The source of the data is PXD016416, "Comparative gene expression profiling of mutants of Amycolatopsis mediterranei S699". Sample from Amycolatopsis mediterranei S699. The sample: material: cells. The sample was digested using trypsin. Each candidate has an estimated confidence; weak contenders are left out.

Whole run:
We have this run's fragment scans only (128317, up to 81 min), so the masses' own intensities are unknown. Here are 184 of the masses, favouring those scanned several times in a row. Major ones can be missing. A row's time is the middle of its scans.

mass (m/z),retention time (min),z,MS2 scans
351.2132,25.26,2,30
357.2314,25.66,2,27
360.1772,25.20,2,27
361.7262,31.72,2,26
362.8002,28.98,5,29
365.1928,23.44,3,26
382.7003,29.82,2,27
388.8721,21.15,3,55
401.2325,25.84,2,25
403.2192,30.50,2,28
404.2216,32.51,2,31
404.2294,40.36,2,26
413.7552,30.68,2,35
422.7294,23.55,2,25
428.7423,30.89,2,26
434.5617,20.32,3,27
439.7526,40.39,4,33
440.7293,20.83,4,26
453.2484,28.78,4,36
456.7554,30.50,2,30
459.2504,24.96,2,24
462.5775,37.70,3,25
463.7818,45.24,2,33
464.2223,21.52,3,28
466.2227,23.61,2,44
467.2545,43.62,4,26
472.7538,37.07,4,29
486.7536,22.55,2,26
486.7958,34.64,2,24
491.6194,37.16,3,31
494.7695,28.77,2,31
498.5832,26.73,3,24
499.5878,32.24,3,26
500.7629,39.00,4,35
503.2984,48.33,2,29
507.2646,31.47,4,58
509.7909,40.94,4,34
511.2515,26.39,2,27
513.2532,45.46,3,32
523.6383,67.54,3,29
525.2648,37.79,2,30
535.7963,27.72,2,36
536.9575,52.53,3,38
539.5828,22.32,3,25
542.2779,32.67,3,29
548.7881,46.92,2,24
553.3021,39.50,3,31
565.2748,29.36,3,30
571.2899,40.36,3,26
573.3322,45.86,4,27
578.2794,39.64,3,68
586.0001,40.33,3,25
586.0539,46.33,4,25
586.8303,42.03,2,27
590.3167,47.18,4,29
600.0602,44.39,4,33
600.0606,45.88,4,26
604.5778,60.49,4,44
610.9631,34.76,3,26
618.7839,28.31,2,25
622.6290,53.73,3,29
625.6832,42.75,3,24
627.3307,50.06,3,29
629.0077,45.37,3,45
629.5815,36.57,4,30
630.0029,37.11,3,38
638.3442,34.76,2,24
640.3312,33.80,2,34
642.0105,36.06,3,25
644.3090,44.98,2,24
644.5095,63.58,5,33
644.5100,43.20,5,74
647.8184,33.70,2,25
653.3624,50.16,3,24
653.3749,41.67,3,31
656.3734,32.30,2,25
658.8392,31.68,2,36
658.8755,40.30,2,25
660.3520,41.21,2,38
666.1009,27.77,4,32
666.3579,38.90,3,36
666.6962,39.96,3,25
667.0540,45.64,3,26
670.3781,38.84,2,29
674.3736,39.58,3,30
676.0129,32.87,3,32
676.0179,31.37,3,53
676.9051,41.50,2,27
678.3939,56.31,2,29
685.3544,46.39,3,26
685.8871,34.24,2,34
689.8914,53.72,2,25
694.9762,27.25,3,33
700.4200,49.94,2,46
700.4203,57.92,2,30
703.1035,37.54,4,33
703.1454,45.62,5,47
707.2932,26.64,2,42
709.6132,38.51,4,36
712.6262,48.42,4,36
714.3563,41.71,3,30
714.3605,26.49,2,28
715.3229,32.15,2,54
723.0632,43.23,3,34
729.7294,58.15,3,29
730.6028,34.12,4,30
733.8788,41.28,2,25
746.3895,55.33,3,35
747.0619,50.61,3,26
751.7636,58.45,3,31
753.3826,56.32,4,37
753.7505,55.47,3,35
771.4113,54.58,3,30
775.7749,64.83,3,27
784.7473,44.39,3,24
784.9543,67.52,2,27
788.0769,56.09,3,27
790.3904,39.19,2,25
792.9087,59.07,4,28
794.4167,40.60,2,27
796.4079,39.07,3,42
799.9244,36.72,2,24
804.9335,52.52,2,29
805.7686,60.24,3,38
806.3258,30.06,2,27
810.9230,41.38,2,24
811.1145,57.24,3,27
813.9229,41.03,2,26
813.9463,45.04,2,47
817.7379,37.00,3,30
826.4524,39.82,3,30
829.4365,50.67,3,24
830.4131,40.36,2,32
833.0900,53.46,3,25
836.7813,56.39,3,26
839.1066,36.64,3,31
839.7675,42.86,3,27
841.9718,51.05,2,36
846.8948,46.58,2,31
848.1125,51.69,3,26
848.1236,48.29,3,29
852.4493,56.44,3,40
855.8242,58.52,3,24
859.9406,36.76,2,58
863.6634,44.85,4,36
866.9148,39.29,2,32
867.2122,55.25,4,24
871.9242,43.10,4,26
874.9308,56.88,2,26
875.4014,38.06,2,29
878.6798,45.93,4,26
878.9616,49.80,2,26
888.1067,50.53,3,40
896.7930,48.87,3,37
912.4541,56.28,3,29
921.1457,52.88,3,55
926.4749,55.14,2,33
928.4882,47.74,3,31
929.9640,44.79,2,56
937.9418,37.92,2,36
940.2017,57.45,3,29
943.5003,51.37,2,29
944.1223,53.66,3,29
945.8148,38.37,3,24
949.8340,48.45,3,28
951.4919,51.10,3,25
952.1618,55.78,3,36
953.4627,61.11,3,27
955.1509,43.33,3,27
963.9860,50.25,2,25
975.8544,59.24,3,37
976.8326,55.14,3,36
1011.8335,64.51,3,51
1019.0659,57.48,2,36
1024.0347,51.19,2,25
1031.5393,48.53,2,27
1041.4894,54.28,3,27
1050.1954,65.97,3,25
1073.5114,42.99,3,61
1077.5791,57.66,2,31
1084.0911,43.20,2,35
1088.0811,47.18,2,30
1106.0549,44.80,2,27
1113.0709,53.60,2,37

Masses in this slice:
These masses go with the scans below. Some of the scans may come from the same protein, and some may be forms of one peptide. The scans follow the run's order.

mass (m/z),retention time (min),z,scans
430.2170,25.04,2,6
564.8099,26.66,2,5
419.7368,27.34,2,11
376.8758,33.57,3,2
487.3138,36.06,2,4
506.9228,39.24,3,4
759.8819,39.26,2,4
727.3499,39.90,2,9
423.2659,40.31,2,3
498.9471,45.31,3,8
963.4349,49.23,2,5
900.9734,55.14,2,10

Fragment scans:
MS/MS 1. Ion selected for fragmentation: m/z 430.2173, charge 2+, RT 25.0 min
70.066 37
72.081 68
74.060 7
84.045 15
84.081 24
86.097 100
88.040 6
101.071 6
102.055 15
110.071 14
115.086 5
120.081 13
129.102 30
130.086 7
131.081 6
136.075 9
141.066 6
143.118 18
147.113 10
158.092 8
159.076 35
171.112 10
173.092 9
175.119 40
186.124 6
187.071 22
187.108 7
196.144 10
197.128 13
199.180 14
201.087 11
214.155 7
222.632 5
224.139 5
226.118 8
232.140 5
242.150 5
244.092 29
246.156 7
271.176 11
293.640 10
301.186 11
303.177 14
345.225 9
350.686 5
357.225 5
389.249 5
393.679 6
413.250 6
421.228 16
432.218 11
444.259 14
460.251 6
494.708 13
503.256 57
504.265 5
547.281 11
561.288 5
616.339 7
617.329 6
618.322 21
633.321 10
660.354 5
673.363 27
ID: DAGLAEAGR
Assignment confidence: 0.99
Labelled peaks:
84.05	E-H2O immonium
86.10	L/I immonium
88.04	a1+
102.06	E immonium
158.09	y1-NH3+
159.08	a2+
175.12	y1+
187.07	b2+
232.14	y2+
242.15	int AGL
244.09	b3+
303.18	y3+
432.22	y4+
503.26	y5+
616.34	y6+
673.36	y7+

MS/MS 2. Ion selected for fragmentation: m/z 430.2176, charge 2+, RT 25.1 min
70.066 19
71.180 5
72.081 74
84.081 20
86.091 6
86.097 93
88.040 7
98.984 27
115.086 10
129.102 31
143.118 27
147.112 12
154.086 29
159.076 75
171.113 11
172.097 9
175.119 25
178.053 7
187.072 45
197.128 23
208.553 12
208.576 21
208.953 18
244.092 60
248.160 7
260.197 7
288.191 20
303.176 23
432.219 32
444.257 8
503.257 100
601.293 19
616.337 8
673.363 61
The same precursor as scan 1 and at about the same time. Shared peaks include scan 1's b2+, b3+, y1+, y3+, y4+, y5+, y6+ and y7+.
ID: DAGLAEAGR
Assignment confidence: 0.99
Labelled peaks:
86.10	L/I immonium
88.04	a1+
143.12	int GL-CO
159.08	a2+
171.11	int GL
175.12	y1+
187.07	b2+
244.09	b3+
303.18	y3+
432.22	y4+
503.26	y5+
616.34	y6+
673.36	y7+

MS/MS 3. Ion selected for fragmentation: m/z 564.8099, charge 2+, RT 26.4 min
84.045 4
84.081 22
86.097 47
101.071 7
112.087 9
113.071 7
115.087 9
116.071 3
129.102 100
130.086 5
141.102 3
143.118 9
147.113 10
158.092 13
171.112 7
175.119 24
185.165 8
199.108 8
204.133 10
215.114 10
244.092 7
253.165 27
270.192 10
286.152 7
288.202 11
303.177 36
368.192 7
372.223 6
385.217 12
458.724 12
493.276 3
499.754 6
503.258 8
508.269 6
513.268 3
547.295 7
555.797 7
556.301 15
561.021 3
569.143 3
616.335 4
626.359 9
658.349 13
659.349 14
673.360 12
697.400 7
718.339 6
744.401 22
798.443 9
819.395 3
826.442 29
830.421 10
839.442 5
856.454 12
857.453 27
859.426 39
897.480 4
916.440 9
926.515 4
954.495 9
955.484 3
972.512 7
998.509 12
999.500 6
Against scan 2, this peptide measures about 269.18 Da heavier. Recurring here: scan 2's y1+, y3+, y5+, y6+ and y7+. Moved by the same mass: scan 2's b3+ to 513.27 (b5+ here).
ID: IRDAGLAEAGR
Assignment confidence: 0.99
Labelled peaks:
84.05	E-H2O immonium
86.10	L/I immonium
112.09	R-NH3 immonium
143.12	int GL-CO
158.09	y1-NH3+
171.11	int GL
175.12	y1+
215.11	y2-NH3+
244.09	int DAG
253.17	b2-NH3+
270.19	b2+
286.15	y3-NH3+
303.18	y3+
368.19	b3-NH3+
385.22	b3+
499.75	y10-NH3++
503.26	y5+
508.27	y10++
513.27	b5+
555.80	precursor-H2O++
556.30	precursor-NH3++
616.34	y6+
626.36	b6+
673.36	y7+
697.40	b7+
744.40	y8+
798.44	a8+
826.44	b8+
859.43	y9+
897.48	b9+
954.50	b10+
998.51	y10-NH3+

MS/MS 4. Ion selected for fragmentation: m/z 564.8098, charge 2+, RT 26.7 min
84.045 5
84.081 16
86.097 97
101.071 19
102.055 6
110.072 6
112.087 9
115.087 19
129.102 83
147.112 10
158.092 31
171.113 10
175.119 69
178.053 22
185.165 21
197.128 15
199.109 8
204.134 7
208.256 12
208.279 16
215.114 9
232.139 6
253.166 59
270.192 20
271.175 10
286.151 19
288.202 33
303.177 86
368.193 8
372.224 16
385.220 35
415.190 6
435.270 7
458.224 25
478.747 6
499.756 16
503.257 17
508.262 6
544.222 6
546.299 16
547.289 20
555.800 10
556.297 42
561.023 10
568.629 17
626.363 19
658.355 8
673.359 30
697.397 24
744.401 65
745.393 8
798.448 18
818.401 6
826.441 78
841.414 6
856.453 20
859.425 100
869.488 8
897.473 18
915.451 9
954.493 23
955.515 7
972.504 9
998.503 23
The same precursor as scan 3 and at about the same time. The peaks in common include scan 3's b10+, y1+, y3+, y5+, y7+, y8+, y9+ and y10++.
ID: IRDAGLAEAGR
Assignment confidence: 0.99
Labelled peaks:
84.05	E-H2O immonium
86.10	L/I immonium
102.06	E immonium
112.09	R-NH3 immonium
158.09	y1-NH3+
171.11	int GL
175.12	y1+
215.11	y2-NH3+
232.14	y2+
253.17	b2-NH3+
270.19	b2+
286.15	y3-NH3+
303.18	y3+
368.19	b3-NH3+
385.22	b3+
415.19	y4-NH3+
499.76	y10-NH3++
503.26	y5+
508.26	y10++
555.80	precursor-H2O++
556.30	precursor-NH3++
626.36	b6+
673.36	y7+
697.40	b7+
744.40	y8+
798.45	a8+
826.44	b8+
841.41	y9-H2O+
859.43	y9+
869.49	a9+
897.47	b9+
954.49	b10+
998.50	y10-NH3+

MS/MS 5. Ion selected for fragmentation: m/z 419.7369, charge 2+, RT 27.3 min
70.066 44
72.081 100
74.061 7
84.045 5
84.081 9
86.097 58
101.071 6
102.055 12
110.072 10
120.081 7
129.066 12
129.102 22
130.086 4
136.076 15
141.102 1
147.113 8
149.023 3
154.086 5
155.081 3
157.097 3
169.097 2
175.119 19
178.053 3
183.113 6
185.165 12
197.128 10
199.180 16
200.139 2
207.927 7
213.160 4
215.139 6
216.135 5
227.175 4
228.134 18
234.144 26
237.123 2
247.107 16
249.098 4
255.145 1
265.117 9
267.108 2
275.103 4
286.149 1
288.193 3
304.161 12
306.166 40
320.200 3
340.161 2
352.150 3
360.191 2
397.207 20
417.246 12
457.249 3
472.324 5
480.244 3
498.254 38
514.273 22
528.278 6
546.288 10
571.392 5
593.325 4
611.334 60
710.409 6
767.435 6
ID: AGVITYSK
Assignment confidence: 0.99
Labelled peaks:
72.08	V immonium
74.06	T immonium
84.08	K-NH3 immonium
86.10	L/I immonium
101.07	a2+
129.07	b2+
129.10	y1-H2O+
130.09	y1-NH3+
136.08	Y immonium
147.11	y1+
157.10	int GV
185.17	int VI-CO
197.13	int IT-H2O
200.14	a3+
213.16	int VI
215.14	int IT
216.14	y2-H2O+
228.13	b3+
234.14	y2+
237.12	int TY-CO
247.11	int TY-H2O
265.12	int TY
352.15	int TYS
397.21	y3+
480.24	y4-H2O+
498.25	y4+
593.33	y5-H2O+
611.33	y5+
710.41	y6+
767.44	y7+

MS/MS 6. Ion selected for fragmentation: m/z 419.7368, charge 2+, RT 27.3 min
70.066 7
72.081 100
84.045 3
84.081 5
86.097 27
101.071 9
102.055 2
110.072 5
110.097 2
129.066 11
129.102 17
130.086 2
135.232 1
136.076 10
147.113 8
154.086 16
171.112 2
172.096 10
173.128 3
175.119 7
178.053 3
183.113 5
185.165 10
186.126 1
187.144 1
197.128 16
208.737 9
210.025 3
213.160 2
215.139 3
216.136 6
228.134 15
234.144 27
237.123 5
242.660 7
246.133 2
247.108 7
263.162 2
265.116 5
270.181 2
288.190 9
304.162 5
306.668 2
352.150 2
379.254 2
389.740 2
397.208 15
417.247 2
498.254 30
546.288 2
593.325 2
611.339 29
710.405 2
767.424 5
Same precursor as scan 5 and at about the same time. Shared peaks include scan 5's b3+, y1+, y2+, y3+, y4+, y5+, y6+ and y7+.
ID: AGVITYSK
Assignment confidence: 0.99
Labelled peaks:
72.08	V immonium
84.08	K-NH3 immonium
86.10	L/I immonium
101.07	a2+
129.07	b2+
129.10	y1-H2O+
130.09	y1-NH3+
136.08	Y immonium
147.11	y1+
185.17	int VI-CO
187.14	int IT-CO
197.13	int IT-H2O
213.16	int VI
215.14	int IT
216.14	y2-H2O+
228.13	b3+
234.14	y2+
237.12	int TY-CO
247.11	int TY-H2O
265.12	int TY
270.18	int GVI
352.15	int TYS
397.21	y3+
498.25	y4+
593.33	y5-H2O+
611.34	y5+
710.41	y6+
767.42	y7+

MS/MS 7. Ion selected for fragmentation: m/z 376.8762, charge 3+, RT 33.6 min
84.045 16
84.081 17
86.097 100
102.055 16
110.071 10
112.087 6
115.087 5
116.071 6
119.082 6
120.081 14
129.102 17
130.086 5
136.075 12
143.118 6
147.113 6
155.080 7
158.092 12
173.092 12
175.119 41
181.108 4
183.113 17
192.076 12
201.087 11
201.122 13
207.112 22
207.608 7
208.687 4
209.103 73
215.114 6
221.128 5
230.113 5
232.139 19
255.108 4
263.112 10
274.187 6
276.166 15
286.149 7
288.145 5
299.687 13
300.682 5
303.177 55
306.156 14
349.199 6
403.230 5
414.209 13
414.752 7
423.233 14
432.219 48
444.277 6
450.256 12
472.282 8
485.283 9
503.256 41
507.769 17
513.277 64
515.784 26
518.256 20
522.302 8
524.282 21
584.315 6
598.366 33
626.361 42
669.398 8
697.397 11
Same neutral mass as scan 3, in a different charge state, but 7 min later. Recurring here: scan 3's b5+, b6+, b7+, y1+, y3+ and y5+.
ID: IRDAGLAEAGR
Assignment confidence: 0.99
Labelled peaks:
84.05	E-H2O immonium
86.10	L/I immonium
102.06	E immonium
112.09	R-NH3 immonium
158.09	y1-NH3+
173.09	int AE-CO
175.12	y1+
201.09	int AE
207.61	y4-H2O++
215.11	y2-NH3+
232.14	y2+
286.15	y3-NH3+
303.18	y3+
349.20	b7++
414.21	y4-H2O+
432.22	y4+
485.28	a5+
503.26	y5+
513.28	b5+
598.37	a6+
626.36	b6+
669.40	a7+
697.40	b7+

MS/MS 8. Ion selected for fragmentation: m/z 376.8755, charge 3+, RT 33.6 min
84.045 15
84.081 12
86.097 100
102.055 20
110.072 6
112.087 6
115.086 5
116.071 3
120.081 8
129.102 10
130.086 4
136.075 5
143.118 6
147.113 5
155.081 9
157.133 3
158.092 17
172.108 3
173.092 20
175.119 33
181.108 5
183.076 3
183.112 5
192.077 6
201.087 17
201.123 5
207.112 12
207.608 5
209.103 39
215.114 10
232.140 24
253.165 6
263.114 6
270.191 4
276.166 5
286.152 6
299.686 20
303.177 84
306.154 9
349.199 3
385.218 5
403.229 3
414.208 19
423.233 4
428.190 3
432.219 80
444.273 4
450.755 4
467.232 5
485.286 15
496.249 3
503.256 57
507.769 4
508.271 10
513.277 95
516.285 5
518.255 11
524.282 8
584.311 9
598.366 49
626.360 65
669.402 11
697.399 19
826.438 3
Same neutral mass as scan 4, in a different charge state, but 7 min later. The peaks in common include scan 4's b6+, b7+, b8+, y1+, y2+, y3+, y5+ and y10++.
ID: IRDAGLAEAGR
Assignment confidence: 0.99
Labelled peaks:
84.05	E-H2O immonium
86.10	L/I immonium
102.06	E immonium
112.09	R-NH3 immonium
158.09	y1-NH3+
173.09	int AE-CO
175.12	y1+
183.08	int AE-H2O
201.09	int AE
207.61	y4-H2O++
215.11	y2-NH3+
232.14	y2+
253.17	b2-NH3+
270.19	b2+
286.15	y3-NH3+
303.18	y3+
349.20	b7++
385.22	b3+
414.21	y4-H2O+
432.22	y4+
496.25	b5-NH3+
503.26	y5+
508.27	y10++
513.28	b5+
598.37	a6+
626.36	b6+
669.40	a7+
697.40	b7+
826.44	b8+

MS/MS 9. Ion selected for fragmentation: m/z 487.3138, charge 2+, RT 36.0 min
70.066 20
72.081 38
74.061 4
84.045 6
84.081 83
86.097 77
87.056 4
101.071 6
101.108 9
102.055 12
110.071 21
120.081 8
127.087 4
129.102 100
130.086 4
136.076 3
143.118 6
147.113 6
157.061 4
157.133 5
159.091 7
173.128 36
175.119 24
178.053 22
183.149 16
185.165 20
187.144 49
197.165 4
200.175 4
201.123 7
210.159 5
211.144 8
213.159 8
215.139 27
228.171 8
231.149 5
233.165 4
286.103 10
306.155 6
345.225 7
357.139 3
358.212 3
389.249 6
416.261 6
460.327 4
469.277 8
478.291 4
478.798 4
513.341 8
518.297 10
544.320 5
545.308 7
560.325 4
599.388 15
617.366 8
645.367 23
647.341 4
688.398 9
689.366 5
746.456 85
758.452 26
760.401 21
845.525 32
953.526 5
ID: KVFIPLTR
Assignment confidence: 0.99
Labelled peaks:
70.07	P immonium
72.08	V immonium
74.06	T immonium
84.08	K-NH3 immonium
86.10	L/I immonium
101.11	a1+
120.08	F immonium
175.12	y1+
200.18	a2+
210.16	b2-H2O+
211.14	b2-NH3+
228.17	b2+
358.21	b3-NH3+
389.25	y3+
469.28	y4-NH3+
478.80	precursor-NH3++
599.39	y5+
746.46	y6+
845.53	y7+
Likely interfering peptide: TLITQQLR [z=2] - b2+ 215.14, y3+ 416.26, y4+ 544.32, y5+ 645.37, y6+ 758.45

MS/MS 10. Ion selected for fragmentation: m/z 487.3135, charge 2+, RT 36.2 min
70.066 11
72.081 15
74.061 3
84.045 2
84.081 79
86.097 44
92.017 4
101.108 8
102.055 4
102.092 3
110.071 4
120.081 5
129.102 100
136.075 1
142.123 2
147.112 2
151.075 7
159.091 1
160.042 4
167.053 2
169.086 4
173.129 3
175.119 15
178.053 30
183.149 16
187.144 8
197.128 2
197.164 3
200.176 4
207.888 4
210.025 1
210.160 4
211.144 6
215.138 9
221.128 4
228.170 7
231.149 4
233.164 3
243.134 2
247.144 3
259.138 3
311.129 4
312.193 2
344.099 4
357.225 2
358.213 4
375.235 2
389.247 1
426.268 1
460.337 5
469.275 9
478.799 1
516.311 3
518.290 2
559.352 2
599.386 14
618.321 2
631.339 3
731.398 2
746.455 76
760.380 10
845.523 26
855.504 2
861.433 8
Same precursor as scan 9 and at about the same time. Shared peaks include scan 9's b2+, y1+, y3+, y5+, y6+ and y7+.
ID: KVFIPLTR
Assignment confidence: 0.99
Labelled peaks:
70.07	P immonium
72.08	V immonium
74.06	T immonium
84.08	K-NH3 immonium
86.10	L/I immonium
101.11	a1+
120.08	F immonium
175.12	y1+
200.18	a2+
210.16	b2-H2O+
211.14	b2-NH3+
228.17	b2+
247.14	int VF
259.14	y2-NH3+
312.19	int PLT
357.23	b3-H2O+
358.21	b3-NH3+
375.24	b3+
389.25	y3+
469.28	y4-NH3+
478.80	precursor-NH3++
599.39	y5+
746.46	y6+
845.52	y7+
Likely interfering peptide: ITEDLLDR [z=2] - b2+ 215.14, y4+ 516.31, y5+ 631.34, y6+ 760.38, y7+ 861.43

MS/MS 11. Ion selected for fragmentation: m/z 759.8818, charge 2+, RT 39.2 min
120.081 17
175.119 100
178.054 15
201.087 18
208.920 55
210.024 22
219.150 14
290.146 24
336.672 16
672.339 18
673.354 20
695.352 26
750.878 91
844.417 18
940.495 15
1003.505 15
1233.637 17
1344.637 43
ID: EALFTLGDRPEDR
Assignment confidence: 0.99
Labelled peaks:
120.08	F immonium
175.12	y1+
201.09	b2+
290.15	y2+
672.34	y5+
695.35	y12++
750.88	precursor-H2O++
1003.51	b9+
1344.64	b12+

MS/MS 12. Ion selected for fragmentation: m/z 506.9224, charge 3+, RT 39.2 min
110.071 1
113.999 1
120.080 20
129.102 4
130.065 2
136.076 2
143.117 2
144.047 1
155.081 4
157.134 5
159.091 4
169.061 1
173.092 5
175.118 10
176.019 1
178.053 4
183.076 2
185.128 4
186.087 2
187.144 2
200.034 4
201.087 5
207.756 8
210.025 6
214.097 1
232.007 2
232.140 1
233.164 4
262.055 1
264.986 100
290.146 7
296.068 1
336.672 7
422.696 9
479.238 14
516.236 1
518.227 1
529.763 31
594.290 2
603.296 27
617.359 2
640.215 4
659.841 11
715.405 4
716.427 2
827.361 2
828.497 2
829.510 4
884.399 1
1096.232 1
Same neutral mass as scan 11, at another charge and at about the same time. Recurring here: that scan's b2+, y1+ and y2+.
ID: EALFTLGDRPEDR
Assignment confidence: 0.99
Labelled peaks:
120.08	F immonium
157.13	int AL-CO
173.09	a2+
175.12	y1+
183.08	b2-H2O+
185.13	int AL
201.09	b2+
290.15	y2+
336.67	y5++
422.70	y7++
479.24	y8++
516.24	y4+
529.76	y9++
594.29	y10-H2O++
603.30	y10++
659.84	y11++
827.36	y7-NH3+

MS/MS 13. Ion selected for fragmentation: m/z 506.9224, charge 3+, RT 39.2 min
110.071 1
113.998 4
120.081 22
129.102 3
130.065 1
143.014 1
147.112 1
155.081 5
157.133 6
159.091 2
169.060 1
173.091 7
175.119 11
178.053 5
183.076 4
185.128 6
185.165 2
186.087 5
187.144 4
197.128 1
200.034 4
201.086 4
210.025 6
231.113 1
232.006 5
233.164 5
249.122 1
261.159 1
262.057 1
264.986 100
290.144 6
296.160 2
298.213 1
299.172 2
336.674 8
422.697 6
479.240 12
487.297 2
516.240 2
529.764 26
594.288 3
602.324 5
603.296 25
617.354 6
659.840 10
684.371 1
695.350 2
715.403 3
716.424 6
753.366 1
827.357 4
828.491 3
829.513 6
Same precursor as scan 12 and at about the same time. Shared peaks include scan 12's y2+, y4+, y5++, y7++, y8++, y9++, y10++ and y11++.
ID: EALFTLGDRPEDR
Assignment confidence: 0.99
Labelled peaks:
120.08	F immonium
157.13	int AL-CO
173.09	a2+
175.12	y1+
183.08	b2-H2O+
185.13	int AL
201.09	b2+
231.11	int FT-H2O
233.16	int LF-CO
249.12	int FT
261.16	int LF
290.14	y2+
296.16	b3-H2O+
336.67	y5++
422.70	y7++
479.24	y8++
516.24	y4+
529.76	y9++
594.29	y10-H2O++
603.30	y10++
659.84	y11++
827.36	y7-NH3+

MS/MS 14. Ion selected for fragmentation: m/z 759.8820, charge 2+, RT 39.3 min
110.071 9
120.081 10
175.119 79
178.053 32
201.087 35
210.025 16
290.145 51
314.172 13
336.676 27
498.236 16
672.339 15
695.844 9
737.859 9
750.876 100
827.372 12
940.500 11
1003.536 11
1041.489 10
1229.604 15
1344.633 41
The same precursor as scan 11 and at about the same time. The peaks in common include that scan's b2+, b12+, y1+, y2+ and y5+.
ID: EALFTLGDRPEDR
Assignment confidence: 0.99
Labelled peaks:
120.08	F immonium
175.12	y1+
201.09	b2+
290.15	y2+
314.17	b3+
498.24	y4-H2O+
672.34	y5+
750.88	precursor-H2O++
827.37	y7-NH3+
1003.54	b9+
1041.49	y9-NH3+
1229.60	b11+
1344.63	b12+

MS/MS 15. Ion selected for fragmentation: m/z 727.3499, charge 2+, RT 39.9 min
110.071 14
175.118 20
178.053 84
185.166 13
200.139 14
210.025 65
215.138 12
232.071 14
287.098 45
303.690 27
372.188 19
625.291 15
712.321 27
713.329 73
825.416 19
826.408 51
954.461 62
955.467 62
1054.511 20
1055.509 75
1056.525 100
ID: GDNLTQLSEYASR
Assignment confidence: 0.99
Labelled peaks:
175.12	y1+
287.10	b3+
625.29	y5+
712.32	y6+
825.42	y7+
1054.51	y9+

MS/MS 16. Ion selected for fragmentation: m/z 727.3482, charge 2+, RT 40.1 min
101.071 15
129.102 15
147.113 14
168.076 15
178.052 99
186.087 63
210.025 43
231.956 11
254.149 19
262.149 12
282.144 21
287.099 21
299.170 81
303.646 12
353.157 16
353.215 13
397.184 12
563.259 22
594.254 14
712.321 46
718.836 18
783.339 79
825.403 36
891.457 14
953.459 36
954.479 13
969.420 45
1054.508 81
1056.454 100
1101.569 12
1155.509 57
Same precursor as scan 15 and at about the same time. The peaks in common include scan 15's b3+, y6+, y7+ and y9+.
ID: GDNLTQLSEYASR
Assignment confidence: 0.99
Labelled peaks:
101.07	Q immonium
262.15	y2+
287.10	b3+
712.32	y6+
718.84	precursor-NH3++
825.40	y7+
953.46	y8+
1054.51	y9+

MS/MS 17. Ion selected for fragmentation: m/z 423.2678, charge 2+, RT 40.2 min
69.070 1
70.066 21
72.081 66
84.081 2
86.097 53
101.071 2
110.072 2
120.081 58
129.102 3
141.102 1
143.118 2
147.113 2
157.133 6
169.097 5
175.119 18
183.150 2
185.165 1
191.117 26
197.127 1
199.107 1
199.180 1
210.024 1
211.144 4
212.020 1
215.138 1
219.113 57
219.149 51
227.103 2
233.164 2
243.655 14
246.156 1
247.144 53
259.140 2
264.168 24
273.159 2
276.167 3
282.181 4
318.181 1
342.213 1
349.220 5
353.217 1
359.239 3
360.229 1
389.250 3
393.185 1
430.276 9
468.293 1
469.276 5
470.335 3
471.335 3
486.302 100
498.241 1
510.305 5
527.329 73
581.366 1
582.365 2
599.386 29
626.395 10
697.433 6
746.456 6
Compared with scan 10, this peptide measures about 128.09 Da lighter. Shared peaks include scan 10's y1+, y3+, y5+ and y6+. Shifted by that mass: scan 10's b3+ to 247.14 (b2+ here).
ID: VFIPLTR
Assignment confidence: 0.99
Labelled peaks:
70.07	P immonium
72.08	V immonium
86.10	L/I immonium
120.08	F immonium
175.12	y1+
183.15	int IP-CO
197.13	int LT-H2O
211.14	int IP
215.14	int LT
219.15	a2+
243.66	y4++
247.14	b2+
259.14	y2-NH3+
276.17	y2+
360.23	b3+
389.25	y3+
468.29	y4-H2O+
469.28	y4-NH3+
486.30	y4+
582.37	y5-NH3+
599.39	y5+
746.46	y6+
Likely interfering peptide: FAVPALAR [z=2] - b2+ 219.11, y2+ 246.16, b3+ 318.18, y3+ 359.24, y4+ 430.28, y5+ 527.33, y6+ 626.40, y7+ 697.43

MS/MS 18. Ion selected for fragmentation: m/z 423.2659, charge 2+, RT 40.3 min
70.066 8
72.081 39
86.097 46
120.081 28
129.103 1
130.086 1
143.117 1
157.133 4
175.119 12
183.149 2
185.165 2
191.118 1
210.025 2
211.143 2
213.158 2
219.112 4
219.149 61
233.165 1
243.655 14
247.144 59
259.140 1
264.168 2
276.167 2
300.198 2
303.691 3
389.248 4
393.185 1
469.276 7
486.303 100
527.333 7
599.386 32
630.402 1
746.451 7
The same precursor as scan 17 and at about the same time. The peaks in common include that scan's b2+, y1+, y2+, y3+, y4+, y4++, y5+ and y6+.
ID: VFIPLTR
Assignment confidence: 0.99
Labelled peaks:
70.07	P immonium
72.08	V immonium
86.10	L/I immonium
120.08	F immonium
175.12	y1+
183.15	int IP-CO
211.14	int IP
219.15	a2+
243.66	y4++
247.14	b2+
259.14	y2-NH3+
276.17	y2+
300.20	y5++
389.25	y3+
469.28	y4-NH3+
486.30	y4+
599.39	y5+
746.45	y6+

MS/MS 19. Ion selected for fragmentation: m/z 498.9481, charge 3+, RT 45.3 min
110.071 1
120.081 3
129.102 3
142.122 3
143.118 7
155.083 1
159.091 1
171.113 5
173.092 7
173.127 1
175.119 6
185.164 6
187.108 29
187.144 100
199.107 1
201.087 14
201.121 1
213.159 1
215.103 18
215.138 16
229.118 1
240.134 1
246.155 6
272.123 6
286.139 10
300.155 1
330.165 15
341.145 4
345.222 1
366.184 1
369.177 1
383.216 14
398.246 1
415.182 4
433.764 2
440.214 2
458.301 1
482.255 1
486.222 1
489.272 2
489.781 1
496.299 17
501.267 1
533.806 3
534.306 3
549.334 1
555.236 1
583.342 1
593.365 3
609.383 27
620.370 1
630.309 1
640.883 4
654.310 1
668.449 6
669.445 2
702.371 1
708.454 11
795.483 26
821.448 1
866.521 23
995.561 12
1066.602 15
ID: TLDVAEASVLLHAR
Assignment confidence: 0.99
Labelled peaks:
110.07	H immonium
143.12	int VA-CO
171.11	int VA
173.09	int AE-CO
175.12	y1+
185.16	int VL-CO
187.11	int SV
187.14	a2+
201.09	int AE
201.12	int LD-CO
213.16	int VL
215.10	int DV
215.14	b2+
229.12	int LD
246.16	y2+
272.12	int AEA
286.14	int DVA
300.16	int VAE
330.17	b3+
366.18	y3-NH3+
383.22	y3+
398.25	y7++
415.18	int DVAE
433.76	y8++
482.26	b5-H2O+
496.30	y4+
533.81	y10++
534.31	y10++ 13C
583.34	y11++
609.38	y5+
708.45	y6+
795.48	y7+
866.52	y8+
995.56	y9+
1066.60	y10+

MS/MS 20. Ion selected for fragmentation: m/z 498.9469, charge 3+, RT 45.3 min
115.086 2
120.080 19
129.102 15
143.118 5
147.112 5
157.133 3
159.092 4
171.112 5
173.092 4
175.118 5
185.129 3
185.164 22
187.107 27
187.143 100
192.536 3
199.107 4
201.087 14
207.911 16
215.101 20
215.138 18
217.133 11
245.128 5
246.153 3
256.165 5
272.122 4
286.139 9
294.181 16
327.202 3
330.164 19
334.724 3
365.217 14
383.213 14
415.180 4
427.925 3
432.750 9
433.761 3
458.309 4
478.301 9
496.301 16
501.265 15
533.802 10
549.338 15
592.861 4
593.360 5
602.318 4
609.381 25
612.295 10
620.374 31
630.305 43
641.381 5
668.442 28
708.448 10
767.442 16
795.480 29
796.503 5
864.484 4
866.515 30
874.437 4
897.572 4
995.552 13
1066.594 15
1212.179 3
Same precursor as scan 19 and at about the same time. Recurring here: that scan's y5+, y6+, y7+, y8+, y8++, y9+, y10+ and y10++.
ID: TLDVAEASVLLHAR
Assignment confidence: 0.99
Labelled peaks:
175.12	y1+
187.14	a2+
215.14	b2+
246.15	y2+
272.12	int AEA
286.14	int DVA
330.16	b3+
383.21	y3+
415.18	int DVAE
433.76	y8++
496.30	y4+
533.80	y10++
609.38	y5+
708.45	y6+
795.48	y7+
866.52	y8+
995.55	y9+
1066.59	y10+
Likely interfering peptide: KASVDEPFAALAFK [z=3] - y1+ 147.11, y2+ 294.18, y3+ 365.22, y4+ 478.30, b5+ 501.27, y5+ 549.34, y6+ 620.37, b6+ 630.31, y7+ 767.44

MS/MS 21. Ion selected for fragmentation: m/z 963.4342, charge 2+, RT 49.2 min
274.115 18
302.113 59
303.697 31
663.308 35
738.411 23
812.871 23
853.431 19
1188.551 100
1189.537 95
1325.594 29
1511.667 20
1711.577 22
ID: DWLDAHGYDDTLSYVR
Assignment confidence: 0.90
Labelled peaks:
274.12	a2+
302.11	b2+
663.31	y11++
738.41	y6+
812.87	y14++
853.43	y7+
1188.55	y10+
1325.59	y11+
1511.67	y13+

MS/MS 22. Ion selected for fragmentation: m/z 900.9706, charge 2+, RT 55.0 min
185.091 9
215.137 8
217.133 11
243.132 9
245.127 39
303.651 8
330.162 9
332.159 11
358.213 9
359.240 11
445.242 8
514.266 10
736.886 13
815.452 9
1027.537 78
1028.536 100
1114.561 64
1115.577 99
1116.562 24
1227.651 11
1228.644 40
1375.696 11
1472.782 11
ID: LESPFLSPDEVLDIAR
Assignment confidence: 0.90
Labelled peaks:
215.14	a2+
243.13	b2+
330.16	b3+
332.16	int SPF
359.24	y3+
445.24	int SPFL
514.27	y9++
815.45	y7+
1027.54	y9+
1028.54	y9+ 13C
1114.56	y10+
1227.65	y11+

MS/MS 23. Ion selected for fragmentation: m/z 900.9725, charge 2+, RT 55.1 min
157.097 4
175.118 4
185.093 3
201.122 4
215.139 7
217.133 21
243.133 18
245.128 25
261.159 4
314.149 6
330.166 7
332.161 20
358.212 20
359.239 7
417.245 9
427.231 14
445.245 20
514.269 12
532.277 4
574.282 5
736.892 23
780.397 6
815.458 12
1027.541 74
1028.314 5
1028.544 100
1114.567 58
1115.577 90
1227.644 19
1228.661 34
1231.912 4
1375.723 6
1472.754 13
The same precursor as scan 22 and at about the same time. Recurring here: that scan's b2+, b3+, y3+, y7+, y9+, y9++, y10+ and y11+.
ID: LESPFLSPDEVLDIAR
Assignment confidence: 0.99
Labelled peaks:
175.12	y1+
215.14	a2+
243.13	b2+
314.15	int SPF-H2O
330.17	b3+
332.16	int SPF
358.21	int PFL
359.24	y3+
445.25	int SPFL
514.27	y9++
574.28	b5+
815.46	y7+
1027.54	y9+
1114.57	y10+
1227.64	y11+

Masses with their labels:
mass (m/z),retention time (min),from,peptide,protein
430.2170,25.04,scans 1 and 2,DAGLAEAGR,fbiC
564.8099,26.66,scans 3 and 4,IRDAGLAEAGR,fbiC
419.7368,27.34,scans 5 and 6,AGVITYSK,fbiC
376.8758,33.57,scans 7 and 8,IRDAGLAEAGR,fbiC
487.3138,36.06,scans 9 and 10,KVFIPLTR,fbiC
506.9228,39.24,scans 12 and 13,EALFTLGDRPEDR,fbiC
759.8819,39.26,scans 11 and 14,EALFTLGDRPEDR,fbiC
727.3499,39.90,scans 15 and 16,GDNLTQLSEYASR,fbiC
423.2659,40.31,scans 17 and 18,VFIPLTR,fbiC
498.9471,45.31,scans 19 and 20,TLDVAEASVLLHAR,fbiC
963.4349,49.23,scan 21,DWLDAHGYDDTLSYVR,fbiC
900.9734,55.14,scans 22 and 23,LESPFLSPDEVLDIAR,fbiC

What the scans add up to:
- Scans 1, 2, 3, 4, 5, 6, 7, 8, 9, 10, 11, 12, 13, 14, 15, 16, 17, 18, 19, 20, 21, 22 and 23: 10 peptides of FO synthase (fbiC, A0A9R0P3F5). These scans cover residues 27-80, 98-113, 122-134 and 140-155 of its 865 residues.